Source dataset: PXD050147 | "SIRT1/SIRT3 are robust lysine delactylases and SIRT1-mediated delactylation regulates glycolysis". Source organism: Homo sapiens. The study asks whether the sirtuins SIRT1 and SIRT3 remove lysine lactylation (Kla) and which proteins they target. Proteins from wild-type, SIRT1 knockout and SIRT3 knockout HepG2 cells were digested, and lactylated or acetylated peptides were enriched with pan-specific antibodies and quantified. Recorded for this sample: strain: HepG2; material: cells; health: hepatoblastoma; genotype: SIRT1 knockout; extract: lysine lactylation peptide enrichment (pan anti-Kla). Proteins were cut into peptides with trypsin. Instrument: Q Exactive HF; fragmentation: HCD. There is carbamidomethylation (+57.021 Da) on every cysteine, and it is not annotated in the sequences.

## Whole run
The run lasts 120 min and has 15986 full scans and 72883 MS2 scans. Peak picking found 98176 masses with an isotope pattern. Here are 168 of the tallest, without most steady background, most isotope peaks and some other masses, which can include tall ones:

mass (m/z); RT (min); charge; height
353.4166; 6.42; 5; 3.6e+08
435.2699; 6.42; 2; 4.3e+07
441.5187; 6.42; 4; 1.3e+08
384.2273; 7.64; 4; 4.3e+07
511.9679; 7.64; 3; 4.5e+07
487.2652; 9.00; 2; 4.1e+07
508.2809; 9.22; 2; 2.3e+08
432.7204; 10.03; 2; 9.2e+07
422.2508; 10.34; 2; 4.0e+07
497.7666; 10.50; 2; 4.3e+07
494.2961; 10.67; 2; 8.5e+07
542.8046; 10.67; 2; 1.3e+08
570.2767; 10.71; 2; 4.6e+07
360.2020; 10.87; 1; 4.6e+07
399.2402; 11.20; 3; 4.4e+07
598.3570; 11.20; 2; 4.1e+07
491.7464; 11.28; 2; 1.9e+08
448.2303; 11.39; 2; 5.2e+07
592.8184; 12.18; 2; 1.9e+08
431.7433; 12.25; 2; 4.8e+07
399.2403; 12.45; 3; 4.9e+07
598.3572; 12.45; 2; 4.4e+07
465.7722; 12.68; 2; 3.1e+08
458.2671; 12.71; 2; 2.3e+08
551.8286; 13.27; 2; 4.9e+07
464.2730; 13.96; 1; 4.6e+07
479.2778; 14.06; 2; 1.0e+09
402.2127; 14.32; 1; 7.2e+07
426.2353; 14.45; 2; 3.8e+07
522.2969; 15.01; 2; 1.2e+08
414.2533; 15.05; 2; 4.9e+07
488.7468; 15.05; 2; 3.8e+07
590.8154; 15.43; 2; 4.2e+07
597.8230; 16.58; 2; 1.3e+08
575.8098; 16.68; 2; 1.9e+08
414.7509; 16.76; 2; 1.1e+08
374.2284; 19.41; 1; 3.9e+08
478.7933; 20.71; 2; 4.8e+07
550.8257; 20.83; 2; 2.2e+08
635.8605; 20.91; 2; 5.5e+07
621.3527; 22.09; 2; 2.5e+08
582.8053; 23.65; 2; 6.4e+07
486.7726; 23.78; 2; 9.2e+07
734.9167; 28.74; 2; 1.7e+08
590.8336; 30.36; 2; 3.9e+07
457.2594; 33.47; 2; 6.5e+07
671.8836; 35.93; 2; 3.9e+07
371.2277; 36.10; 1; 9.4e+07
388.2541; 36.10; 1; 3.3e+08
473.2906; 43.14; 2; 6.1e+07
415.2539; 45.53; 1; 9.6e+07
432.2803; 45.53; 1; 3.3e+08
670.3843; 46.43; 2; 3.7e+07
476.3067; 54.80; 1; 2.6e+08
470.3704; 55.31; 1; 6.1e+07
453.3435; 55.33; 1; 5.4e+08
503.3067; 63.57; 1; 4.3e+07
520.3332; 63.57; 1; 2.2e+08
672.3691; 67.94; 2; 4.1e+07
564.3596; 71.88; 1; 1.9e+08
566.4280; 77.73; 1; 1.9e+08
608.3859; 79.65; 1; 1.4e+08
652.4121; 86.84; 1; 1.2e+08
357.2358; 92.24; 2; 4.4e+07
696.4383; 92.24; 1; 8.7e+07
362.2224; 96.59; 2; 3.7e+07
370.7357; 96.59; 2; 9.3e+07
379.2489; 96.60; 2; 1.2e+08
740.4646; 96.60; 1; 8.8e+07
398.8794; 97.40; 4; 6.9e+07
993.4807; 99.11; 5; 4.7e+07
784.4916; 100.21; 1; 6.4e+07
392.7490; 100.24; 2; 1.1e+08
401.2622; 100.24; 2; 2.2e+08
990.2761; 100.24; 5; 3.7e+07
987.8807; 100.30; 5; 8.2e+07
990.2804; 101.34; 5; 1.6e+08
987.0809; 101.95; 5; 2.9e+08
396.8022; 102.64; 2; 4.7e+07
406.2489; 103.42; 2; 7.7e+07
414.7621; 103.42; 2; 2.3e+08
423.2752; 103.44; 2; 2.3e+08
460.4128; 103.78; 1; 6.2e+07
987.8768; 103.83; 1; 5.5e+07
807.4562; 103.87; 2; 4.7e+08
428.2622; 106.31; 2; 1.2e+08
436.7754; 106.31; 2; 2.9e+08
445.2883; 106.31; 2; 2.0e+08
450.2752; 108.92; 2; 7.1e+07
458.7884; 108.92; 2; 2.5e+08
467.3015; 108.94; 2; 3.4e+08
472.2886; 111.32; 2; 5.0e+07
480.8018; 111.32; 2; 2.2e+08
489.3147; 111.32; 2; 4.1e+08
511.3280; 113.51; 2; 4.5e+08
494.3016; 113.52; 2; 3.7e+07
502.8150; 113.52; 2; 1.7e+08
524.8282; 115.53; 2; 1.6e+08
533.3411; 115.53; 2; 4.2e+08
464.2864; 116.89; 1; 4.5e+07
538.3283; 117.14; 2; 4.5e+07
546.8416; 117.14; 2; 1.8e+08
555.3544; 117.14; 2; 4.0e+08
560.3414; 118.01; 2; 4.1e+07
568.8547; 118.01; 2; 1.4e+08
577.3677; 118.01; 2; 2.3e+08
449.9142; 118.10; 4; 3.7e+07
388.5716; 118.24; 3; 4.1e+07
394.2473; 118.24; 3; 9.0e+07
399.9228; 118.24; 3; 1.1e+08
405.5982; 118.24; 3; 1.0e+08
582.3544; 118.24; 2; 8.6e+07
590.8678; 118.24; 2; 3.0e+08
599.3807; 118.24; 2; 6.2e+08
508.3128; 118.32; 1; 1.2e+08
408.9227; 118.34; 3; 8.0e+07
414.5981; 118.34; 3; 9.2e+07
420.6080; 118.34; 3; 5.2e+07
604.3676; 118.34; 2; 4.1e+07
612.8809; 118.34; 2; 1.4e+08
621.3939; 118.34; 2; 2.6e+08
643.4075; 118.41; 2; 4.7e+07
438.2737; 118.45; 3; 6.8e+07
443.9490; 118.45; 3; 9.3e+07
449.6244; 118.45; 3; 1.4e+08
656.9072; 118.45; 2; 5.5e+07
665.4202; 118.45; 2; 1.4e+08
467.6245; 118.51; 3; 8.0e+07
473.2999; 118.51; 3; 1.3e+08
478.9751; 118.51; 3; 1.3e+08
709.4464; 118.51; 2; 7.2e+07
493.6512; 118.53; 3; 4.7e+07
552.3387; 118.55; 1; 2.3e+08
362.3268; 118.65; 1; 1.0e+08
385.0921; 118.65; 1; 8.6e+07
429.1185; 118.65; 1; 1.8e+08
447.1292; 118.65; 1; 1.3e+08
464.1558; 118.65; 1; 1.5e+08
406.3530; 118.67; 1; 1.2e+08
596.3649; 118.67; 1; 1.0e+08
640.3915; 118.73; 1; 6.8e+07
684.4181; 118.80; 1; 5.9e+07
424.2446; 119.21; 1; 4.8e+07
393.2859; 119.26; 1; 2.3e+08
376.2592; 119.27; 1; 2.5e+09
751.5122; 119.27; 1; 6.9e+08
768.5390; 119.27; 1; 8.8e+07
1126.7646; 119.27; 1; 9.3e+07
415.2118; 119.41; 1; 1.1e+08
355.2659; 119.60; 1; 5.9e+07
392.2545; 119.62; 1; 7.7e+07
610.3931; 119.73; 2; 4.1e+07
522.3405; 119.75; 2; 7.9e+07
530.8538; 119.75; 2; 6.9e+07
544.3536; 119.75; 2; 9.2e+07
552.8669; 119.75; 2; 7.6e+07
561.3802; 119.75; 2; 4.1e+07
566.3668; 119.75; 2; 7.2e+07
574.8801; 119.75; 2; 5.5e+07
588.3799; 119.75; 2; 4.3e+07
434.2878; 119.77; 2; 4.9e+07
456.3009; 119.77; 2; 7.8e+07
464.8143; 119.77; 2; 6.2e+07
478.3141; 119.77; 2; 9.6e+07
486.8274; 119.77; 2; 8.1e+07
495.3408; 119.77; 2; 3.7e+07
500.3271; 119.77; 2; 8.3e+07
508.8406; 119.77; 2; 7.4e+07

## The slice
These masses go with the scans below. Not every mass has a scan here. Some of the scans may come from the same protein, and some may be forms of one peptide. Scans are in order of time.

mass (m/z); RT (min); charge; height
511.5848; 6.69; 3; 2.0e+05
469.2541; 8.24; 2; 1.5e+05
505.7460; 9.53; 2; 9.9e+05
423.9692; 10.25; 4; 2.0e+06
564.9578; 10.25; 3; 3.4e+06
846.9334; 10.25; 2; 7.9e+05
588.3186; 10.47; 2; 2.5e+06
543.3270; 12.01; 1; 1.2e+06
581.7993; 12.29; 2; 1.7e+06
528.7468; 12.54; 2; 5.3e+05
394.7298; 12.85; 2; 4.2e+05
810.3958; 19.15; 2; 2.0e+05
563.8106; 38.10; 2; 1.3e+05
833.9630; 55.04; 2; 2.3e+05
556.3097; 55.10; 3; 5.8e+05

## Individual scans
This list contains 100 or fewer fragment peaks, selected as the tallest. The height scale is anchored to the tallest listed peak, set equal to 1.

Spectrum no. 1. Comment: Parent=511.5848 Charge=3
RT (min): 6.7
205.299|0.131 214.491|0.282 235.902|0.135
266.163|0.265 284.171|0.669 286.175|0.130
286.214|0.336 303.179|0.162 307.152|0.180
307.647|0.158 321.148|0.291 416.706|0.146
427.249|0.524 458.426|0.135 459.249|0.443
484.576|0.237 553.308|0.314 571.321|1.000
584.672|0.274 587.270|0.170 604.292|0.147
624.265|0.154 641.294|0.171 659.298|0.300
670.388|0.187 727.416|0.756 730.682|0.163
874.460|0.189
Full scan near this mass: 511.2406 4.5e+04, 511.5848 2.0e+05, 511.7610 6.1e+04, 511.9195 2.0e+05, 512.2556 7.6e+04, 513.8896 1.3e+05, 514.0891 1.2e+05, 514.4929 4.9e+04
Peptide call: KEENGTM(ox)GVSK(lac)HK - 40%
From: THO complex subunit 2 (THOC2, Q8NI27), if the peptide is right
Identified fragments:
ion	m/z
y2	284.17
y4	571.32
y5	670.39
y6	727.42
y7	874.46
b6	659.30
y2-H2O	266.16
y4-H2O	553.31
b6-H2O	641.29
b6-H2O^2	321.15

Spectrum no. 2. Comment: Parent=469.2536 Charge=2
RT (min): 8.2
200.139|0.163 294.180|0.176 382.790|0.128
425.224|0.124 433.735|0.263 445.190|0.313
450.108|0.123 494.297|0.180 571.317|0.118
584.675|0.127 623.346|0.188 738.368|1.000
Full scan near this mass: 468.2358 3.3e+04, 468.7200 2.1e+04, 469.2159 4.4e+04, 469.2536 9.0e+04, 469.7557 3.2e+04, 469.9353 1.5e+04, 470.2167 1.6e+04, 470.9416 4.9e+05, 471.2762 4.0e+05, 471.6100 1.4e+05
Peptide call: AKDEK(lac)FK - 70%
From: THO complex subunit 2 (THOC2, Q8NI27), if the peptide is right
Identified fragments:
ion	m/z
y2	294.18
y3	494.30
y4	623.35
y5	738.37
y6^2	433.74
b2	200.14
y6-NH3^2	425.22
DEK(lac) internal	445.19

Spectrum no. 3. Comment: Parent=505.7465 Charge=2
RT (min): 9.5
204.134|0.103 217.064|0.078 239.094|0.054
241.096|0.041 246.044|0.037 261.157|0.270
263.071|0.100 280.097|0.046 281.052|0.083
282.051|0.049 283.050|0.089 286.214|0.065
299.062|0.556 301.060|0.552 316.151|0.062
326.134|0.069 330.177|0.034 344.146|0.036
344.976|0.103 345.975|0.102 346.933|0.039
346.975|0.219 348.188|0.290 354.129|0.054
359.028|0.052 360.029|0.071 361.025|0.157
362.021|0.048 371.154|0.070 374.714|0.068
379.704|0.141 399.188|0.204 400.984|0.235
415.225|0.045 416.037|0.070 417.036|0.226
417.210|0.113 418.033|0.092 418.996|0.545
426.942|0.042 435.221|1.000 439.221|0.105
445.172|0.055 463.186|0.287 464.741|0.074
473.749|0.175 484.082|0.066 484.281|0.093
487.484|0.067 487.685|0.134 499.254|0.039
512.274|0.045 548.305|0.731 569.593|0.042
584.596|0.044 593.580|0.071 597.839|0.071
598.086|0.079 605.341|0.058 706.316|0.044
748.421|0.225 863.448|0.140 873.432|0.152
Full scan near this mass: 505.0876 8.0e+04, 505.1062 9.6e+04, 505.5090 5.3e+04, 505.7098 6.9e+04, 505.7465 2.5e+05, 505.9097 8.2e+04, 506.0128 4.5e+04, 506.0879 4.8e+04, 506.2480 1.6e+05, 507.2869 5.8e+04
Peptide call: M(ox)DK(lac)ISSGGK - 75%
From: THO complex subunit 2 (THOC2, Q8NI27), if the peptide is right
Identified fragments:
ion	m/z
y2	204.13
y3	261.16
y4	348.19
y5	435.22
y6	548.31
y7	748.42
y7^2	374.71
y8	863.45
b2	263.07
b3	463.19
y4-H2O	330.18
y5-H2O	417.21
b3-CH4SO	399.19
b3-H2O	445.17
b4-CH4SO	512.27
precursor-CH4SO^2	473.75

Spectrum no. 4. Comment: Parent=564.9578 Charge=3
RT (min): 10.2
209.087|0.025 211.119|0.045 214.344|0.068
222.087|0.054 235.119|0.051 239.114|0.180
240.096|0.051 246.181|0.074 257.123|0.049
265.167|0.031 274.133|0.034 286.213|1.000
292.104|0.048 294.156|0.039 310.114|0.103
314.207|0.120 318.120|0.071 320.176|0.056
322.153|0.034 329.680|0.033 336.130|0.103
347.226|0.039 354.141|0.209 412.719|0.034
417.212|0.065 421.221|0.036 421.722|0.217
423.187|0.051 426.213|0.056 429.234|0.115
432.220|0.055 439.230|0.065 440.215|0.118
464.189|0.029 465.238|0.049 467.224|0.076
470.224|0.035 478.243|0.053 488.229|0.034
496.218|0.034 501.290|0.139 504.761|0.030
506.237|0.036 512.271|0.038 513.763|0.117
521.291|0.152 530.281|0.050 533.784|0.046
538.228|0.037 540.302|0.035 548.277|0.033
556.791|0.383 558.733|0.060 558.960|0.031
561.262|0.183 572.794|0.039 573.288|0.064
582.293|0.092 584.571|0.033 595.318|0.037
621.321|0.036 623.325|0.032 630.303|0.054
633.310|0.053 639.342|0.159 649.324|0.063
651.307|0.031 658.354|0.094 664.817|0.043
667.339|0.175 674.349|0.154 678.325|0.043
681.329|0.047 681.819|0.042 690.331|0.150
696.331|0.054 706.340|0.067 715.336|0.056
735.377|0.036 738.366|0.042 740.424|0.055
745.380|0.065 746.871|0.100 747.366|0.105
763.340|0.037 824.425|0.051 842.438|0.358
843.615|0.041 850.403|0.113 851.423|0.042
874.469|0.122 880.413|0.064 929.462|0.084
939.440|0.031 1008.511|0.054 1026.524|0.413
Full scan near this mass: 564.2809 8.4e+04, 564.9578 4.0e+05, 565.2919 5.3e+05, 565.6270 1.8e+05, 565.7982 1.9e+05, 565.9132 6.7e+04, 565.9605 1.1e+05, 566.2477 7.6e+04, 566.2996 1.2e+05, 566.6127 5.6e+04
Peptide call: K(lac)IDTHPSPSHSSTVK - 75%
From: THO complex subunit 2 (THOC2, Q8NI27), if the peptide is right
Identified fragments:
ion	m/z
y2	246.18
y3	347.23
y5	521.29
y6	658.35
y6^2	329.68
y7	745.38
y8	842.44
y8^2	421.72
y9	929.46
y9^2	465.24
y10	1026.52
y10^2	513.76
y11^2	582.29
y13^2	690.33
y14^2	746.87
b2	314.21
b3	429.23
b4	530.28
b5	667.34
b7	851.42
b7^2	426.21
b11^2	630.30
y8-H2O	824.43
y8-H2O^2	412.72
y10-H2O	1008.51
y10-H2O^2	504.76
y11-H2O^2	573.29
y13-H2O^2	681.33
y13-NH3^2	681.82
y14-NH3^2	738.37
b4-H2O	512.27
b5-H2O	649.32
b6-NH3	747.37
b7-H2O^2	417.21
b12-H2O^2	664.82
b13-H2O^2	715.34
a2	286.21
a5	639.34
TH-CO internal	211.12
HP internal	235.12
TH internal	239.11
HPS internal	322.15
DTH-H2O internal	336.13
DTH internal	354.14
IDTH internal	467.22
PSHSS internal	496.22
PSPSH internal	506.24

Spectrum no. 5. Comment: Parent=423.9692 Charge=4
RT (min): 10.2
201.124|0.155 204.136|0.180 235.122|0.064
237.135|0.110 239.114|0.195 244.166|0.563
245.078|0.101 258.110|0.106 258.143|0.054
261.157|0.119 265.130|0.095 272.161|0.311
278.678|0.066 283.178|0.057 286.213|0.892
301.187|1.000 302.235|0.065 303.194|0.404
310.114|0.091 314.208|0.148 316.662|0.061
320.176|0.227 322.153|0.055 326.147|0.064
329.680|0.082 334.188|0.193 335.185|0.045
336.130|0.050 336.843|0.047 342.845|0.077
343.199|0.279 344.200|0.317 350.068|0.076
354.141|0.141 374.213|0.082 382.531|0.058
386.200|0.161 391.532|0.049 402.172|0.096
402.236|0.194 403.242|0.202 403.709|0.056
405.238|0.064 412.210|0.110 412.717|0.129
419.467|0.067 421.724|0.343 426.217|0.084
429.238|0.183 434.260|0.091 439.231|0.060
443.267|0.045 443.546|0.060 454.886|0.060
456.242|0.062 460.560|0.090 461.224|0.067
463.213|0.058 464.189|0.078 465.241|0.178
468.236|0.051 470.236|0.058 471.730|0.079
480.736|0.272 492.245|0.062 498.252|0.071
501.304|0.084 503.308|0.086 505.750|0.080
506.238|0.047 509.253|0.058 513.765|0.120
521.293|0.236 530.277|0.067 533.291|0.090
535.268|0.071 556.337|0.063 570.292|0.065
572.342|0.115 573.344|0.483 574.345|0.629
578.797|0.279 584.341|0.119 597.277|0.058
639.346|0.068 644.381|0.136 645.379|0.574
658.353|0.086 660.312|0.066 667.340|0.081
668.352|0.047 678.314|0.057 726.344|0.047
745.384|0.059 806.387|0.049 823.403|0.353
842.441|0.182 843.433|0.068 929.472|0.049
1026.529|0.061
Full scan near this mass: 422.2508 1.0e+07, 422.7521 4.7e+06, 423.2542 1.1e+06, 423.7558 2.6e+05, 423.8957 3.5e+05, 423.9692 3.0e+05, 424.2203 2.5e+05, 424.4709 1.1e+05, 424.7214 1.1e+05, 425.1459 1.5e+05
Peptide call: K(lac)IDTHPSPSHSSTVK - 70%
From: THO complex subunit 2 (THOC2, Q8NI27), if the peptide is right
Identified fragments:
ion	m/z
y4	434.26
y5	521.29
y6	658.35
y6^2	329.68
y7	745.38
y8	842.44
y8^2	421.72
y9	929.47
y9^2	465.24
y10	1026.53
y10^2	513.77
y10^3	342.85
y13^3	460.56
y14^3	498.25
b2	314.21
b3	429.24
b4	530.28
b5	667.34
b7^2	426.22
b10^3	391.53
y8-H2O^2	412.72
b3-NH3	412.21
b9-H2O^2	509.25
a2	286.21
a5	639.35
precursor-H2O^4	419.47
HPS internal	322.15
DTH-H2O internal	336.13
DTH internal	354.14
PSPSH internal	506.24

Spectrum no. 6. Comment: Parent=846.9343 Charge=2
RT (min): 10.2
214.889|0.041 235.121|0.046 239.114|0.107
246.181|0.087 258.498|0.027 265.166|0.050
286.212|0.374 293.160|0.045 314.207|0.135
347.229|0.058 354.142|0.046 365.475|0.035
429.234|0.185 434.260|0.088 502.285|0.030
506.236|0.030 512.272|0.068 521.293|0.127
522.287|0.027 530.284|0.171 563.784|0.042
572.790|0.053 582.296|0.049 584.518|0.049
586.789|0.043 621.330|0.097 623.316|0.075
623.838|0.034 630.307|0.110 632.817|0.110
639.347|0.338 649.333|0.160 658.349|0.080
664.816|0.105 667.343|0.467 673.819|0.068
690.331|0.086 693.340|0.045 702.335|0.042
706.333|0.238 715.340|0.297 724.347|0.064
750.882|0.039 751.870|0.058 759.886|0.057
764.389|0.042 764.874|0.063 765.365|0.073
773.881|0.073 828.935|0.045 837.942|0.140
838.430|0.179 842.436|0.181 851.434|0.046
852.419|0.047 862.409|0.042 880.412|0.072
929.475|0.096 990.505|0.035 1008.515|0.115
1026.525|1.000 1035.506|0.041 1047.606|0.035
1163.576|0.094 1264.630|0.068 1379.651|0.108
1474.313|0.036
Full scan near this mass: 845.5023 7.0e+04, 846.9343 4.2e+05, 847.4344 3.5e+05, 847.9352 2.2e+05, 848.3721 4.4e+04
Peptide call: K(lac)IDTHPSPSHSSTVK - 75%
From: THO complex subunit 2 (THOC2, Q8NI27), if the peptide is right
Identified fragments:
ion	m/z
y2	246.18
y3	347.23
y4	434.26
y5	521.29
y6	658.35
y8	842.44
y9	929.48
y10	1026.53
y11	1163.58
y11^2	582.30
y12	1264.63
y12^2	632.82
y13	1379.65
y13^2	690.33
b2	314.21
b3	429.23
b4	530.28
b5	667.34
b6	764.39
b7	851.43
b9	1035.51
b10^2	586.79
b11^2	630.31
b12^2	673.82
b13^2	724.35
b14^2	773.88
y10-H2O	1008.52
b4-H2O	512.27
b5-H2O	649.33
b12-H2O^2	664.82
b13-H2O^2	715.34
b14-H2O^2	764.87
b14-NH3^2	765.37
a2	286.21
a4	502.29
a5	639.35
precursor-H2O^2	837.94
precursor-NH3^2	838.43
HP internal	235.12
TH internal	239.11
DTH internal	354.14
PSPSH internal	506.24

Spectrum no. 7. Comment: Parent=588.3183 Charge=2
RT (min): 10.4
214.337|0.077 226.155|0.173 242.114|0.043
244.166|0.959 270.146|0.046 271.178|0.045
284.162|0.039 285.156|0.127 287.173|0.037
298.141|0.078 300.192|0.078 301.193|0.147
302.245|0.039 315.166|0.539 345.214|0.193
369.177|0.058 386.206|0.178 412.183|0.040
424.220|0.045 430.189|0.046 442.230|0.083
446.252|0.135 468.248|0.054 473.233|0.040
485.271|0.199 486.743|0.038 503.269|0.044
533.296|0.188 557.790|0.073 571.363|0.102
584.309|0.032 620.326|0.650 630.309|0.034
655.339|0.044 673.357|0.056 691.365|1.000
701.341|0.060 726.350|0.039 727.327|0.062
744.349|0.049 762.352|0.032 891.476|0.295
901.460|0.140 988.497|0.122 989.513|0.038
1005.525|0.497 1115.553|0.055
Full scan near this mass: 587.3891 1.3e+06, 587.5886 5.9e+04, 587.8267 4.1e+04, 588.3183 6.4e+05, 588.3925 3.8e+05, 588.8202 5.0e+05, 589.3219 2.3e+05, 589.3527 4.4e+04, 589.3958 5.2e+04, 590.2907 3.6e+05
Peptide call: AVNK(lac)ASSTTPK - 75%
From: THO complex subunit 2 (THOC2, Q8NI27), if the peptide is right
Identified fragments:
ion	m/z
y2	244.17
y3	345.21
y5	533.30
y6	620.33
y7	691.37
y8	891.48
y9	1005.53
y9^2	503.27
b3	285.16
b4	485.27
y2-H2O	226.16
y7-H2O	673.36
y9-NH3	988.50
b4-NH3	468.25
b5-NH3^2	270.15
NK(lac)-CO internal	287.17
NK(lac) internal	315.17
NK(lac)A internal	386.21
NK(lac)AS internal	473.23

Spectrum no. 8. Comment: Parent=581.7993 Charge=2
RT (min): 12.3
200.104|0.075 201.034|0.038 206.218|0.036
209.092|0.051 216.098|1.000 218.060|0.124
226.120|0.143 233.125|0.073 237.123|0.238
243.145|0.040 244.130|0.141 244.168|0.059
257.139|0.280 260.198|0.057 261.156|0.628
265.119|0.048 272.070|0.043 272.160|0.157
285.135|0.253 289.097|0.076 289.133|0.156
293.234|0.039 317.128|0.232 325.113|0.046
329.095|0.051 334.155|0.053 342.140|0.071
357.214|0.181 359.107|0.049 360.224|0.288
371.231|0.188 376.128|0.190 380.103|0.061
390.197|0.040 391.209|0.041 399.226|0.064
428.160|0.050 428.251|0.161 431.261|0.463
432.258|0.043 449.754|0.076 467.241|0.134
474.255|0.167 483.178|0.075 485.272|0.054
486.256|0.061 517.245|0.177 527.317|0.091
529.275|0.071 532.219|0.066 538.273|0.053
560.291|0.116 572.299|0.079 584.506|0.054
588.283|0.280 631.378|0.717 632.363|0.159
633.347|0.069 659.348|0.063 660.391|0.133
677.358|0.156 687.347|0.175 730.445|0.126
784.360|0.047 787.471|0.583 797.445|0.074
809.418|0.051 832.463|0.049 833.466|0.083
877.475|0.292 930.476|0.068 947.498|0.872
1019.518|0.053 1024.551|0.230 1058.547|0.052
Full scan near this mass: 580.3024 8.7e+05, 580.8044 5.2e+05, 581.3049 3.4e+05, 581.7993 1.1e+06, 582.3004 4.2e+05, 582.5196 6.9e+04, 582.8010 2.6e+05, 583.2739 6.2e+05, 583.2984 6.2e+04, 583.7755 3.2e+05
Peptide call: SQCGVK(lac)AVNK - 75%
From: THO complex subunit 2 (THOC2, Q8NI27), if the peptide is right
Identified fragments:
ion	m/z
y2	261.16
y3	360.22
y4	431.26
y5	631.38
y6	730.45
y7	787.47
y8	947.50
y8^2	474.26
b2	216.10
b3	376.13
b5	532.22
y2-H2O	243.15
y2-NH3	244.13
y6-NH3^2	357.21
y8-NH3	930.48
b3-NH3	359.11
CG internal	218.06
K(lac)A-CO internal	244.17
K(lac)A internal	272.16
QC internal	289.10
CGV internal	317.13
VK(lac)A internal	371.23
GVK(lac)A internal	428.25
K(lac)AVN internal	485.27
CGVK(lac) internal	517.25

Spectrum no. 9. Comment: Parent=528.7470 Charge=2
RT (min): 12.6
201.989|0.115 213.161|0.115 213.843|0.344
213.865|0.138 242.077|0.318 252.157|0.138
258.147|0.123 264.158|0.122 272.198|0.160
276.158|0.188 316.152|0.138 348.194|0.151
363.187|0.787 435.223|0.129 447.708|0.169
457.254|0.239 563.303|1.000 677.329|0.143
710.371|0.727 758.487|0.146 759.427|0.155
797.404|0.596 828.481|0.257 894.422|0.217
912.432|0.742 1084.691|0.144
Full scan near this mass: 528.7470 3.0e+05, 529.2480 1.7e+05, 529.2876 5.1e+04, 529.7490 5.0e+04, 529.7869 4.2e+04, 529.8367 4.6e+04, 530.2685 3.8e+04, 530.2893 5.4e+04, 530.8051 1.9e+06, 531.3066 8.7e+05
Peptide call: GSDSFK(lac)SEK - 75%
From: THO complex subunit 2 (THOC2, Q8NI27), if the peptide is right
Identified fragments:
ion	m/z
y2	276.16
y3	363.19
y4	563.30
y5	710.37
y6	797.40
y7	912.43
y2-H2O	258.15
y7-H2O	894.42
b3-H2O	242.08
FK(lac) internal	348.19
SFK(lac) internal	435.22

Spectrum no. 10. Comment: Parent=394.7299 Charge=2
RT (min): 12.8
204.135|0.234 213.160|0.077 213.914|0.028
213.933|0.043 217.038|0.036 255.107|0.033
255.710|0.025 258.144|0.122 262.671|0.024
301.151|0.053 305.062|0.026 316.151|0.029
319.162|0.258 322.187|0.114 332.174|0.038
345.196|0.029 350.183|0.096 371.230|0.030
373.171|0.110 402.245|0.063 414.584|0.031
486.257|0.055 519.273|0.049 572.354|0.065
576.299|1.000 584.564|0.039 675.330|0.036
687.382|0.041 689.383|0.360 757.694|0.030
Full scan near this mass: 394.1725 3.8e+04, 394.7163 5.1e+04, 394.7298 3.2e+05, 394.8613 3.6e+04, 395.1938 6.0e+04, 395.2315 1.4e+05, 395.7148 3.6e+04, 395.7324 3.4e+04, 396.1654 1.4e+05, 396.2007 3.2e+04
Peptide call: VLGK(lac)DGK - 75%
From: THO complex subunit 2 (THOC2, Q8NI27) (or a close relative), if the peptide is right
Identified fragments:
ion	m/z
y2	204.14
y3	319.16
y5	576.30
y6	689.38
y6^2	345.20
b2	213.16
y3-H2O	301.15
GK(lac) internal	258.14
K(lac)D internal	316.15
LGK(lac) internal	371.23
GK(lac)D internal	373.17
LGK(lac)D internal	486.26

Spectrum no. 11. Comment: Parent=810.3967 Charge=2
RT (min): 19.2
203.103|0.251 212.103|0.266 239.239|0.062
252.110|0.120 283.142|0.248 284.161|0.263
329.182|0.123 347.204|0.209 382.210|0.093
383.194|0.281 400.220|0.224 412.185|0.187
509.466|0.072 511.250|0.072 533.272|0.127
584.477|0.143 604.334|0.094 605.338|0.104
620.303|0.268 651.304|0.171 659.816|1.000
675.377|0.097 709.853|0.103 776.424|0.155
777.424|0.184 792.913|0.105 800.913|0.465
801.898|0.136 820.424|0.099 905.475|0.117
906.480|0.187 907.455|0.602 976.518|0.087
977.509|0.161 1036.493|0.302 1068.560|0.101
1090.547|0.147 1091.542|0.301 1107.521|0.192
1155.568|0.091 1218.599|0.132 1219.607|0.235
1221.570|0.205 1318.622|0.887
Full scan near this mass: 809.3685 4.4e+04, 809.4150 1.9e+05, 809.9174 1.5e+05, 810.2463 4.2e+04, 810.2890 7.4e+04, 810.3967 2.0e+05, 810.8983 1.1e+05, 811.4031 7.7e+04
Peptide call: TTVPNAESK(lac)STQER - 75%
From: THO complex subunit 2 (THOC2, Q8NI27), if the peptide is right
Identified fragments:
ion	m/z
y4	533.27
y5	620.30
y6	820.42
y7	907.46
y8	1036.49
y9	1107.52
y10	1221.57
y11	1318.62
y11^2	659.82
b2	203.10
y11-NH3^2	651.30
b3-H2O	284.16
precursor-NH3^2	801.90
PN internal	212.10
PNA internal	283.14
VPNA internal	382.21
PNAE internal	412.19

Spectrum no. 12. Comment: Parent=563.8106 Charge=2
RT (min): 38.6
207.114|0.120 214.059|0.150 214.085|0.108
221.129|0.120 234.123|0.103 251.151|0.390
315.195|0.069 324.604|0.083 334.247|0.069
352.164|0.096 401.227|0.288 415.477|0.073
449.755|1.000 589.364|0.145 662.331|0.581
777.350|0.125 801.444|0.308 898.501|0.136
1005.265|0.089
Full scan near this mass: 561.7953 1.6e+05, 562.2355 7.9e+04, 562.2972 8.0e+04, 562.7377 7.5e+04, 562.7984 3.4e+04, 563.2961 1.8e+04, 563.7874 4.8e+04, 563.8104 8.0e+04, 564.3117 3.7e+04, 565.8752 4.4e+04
Peptide call: EVPPDLTK(lac)R - 35%
From: THO complex subunit 2 (THOC2, Q8NI27), if the peptide is right
Identified fragments:
ion	m/z
y4	589.36
y6	801.44
y6^2	401.23
y7	898.50
y7^2	449.76

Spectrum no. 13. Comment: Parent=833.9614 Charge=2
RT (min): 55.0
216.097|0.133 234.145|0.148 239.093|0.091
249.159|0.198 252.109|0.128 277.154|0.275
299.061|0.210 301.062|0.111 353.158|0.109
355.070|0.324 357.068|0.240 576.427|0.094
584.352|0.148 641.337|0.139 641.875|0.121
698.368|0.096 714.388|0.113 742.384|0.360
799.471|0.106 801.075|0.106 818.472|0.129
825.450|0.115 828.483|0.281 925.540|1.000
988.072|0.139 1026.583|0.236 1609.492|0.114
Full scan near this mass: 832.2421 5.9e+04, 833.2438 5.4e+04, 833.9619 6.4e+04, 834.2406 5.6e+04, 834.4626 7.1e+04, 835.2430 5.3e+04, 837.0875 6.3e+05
Peptide call: LYINHTPPPLSK(lac)SK - 40%
From: THO complex subunit 2 (THOC2, Q8NI27), if the peptide is right
Identified fragments:
ion	m/z
y2	234.15
y7	828.48
y8	925.54
y9	1026.58
b2	277.15
b5	641.34
b6	742.38
a2	249.16
precursor-NH3^2	825.45
NH internal	252.11
NHT internal	353.16

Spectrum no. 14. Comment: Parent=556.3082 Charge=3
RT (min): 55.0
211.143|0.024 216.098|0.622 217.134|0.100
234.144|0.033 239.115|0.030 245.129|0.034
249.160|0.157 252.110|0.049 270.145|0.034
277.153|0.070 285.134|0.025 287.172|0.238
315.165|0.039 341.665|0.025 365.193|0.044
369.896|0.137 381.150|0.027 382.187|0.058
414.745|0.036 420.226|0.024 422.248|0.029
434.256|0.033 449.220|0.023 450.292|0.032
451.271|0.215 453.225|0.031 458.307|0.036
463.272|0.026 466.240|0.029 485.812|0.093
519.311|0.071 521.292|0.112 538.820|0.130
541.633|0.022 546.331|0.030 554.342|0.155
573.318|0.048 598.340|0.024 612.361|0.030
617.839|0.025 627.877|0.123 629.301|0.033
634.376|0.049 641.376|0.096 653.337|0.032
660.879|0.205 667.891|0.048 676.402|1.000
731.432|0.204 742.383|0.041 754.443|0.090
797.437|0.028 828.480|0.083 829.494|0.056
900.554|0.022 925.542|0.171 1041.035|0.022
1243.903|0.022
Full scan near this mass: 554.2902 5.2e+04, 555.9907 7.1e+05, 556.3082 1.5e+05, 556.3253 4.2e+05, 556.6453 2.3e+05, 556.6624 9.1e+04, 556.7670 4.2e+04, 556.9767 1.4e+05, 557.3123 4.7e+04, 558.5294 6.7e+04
Peptide call: LYINHTPPPLSK(lac)SK - 75%
From: THO complex subunit 2 (THOC2, Q8NI27), if the peptide is right
Identified fragments:
ion	m/z
y2	234.14
y3	434.26
y4	521.29
y5	634.38
y6	731.43
y7	828.48
y7^2	414.75
y8	925.54
y8^2	463.27
b2	277.15
b6	742.38
b7^2	420.23
y10-H2O^2	573.32
a2	249.16
INH internal	365.19
INHT internal	466.24

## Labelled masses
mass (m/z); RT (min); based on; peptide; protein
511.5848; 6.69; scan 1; KEENGTM(ox)GVSK(lac)HK (only a guess); THOC2, if the peptide is right
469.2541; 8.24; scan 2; AKDEK(lac)FK (uncertain); THOC2, if the peptide is right
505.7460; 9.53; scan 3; M(ox)DK(lac)ISSGGK (uncertain); THOC2, if the peptide is right
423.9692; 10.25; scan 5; K(lac)IDTHPSPSHSSTVK (uncertain); THOC2, if the peptide is right
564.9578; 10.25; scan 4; K(lac)IDTHPSPSHSSTVK (uncertain); THOC2, if the peptide is right
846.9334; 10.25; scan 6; K(lac)IDTHPSPSHSSTVK (uncertain); THOC2, if the peptide is right
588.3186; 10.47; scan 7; AVNK(lac)ASSTTPK (uncertain); THOC2, if the peptide is right
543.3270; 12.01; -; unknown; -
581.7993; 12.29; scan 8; SQCGVK(lac)AVNK (uncertain); THOC2, if the peptide is right
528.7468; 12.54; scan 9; GSDSFK(lac)SEK (uncertain); THOC2, if the peptide is right
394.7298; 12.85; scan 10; VLGK(lac)DGK (uncertain); THOC2 (or a close relative), if the peptide is right
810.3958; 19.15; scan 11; TTVPNAESK(lac)STQER (uncertain); THOC2, if the peptide is right
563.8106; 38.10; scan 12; EVPPDLTK(lac)R (only a guess); THOC2, if the peptide is right
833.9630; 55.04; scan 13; LYINHTPPPLSK(lac)SK (only a guess); THOC2, if the peptide is right
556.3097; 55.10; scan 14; LYINHTPPPLSK(lac)SK (uncertain); THOC2, if the peptide is right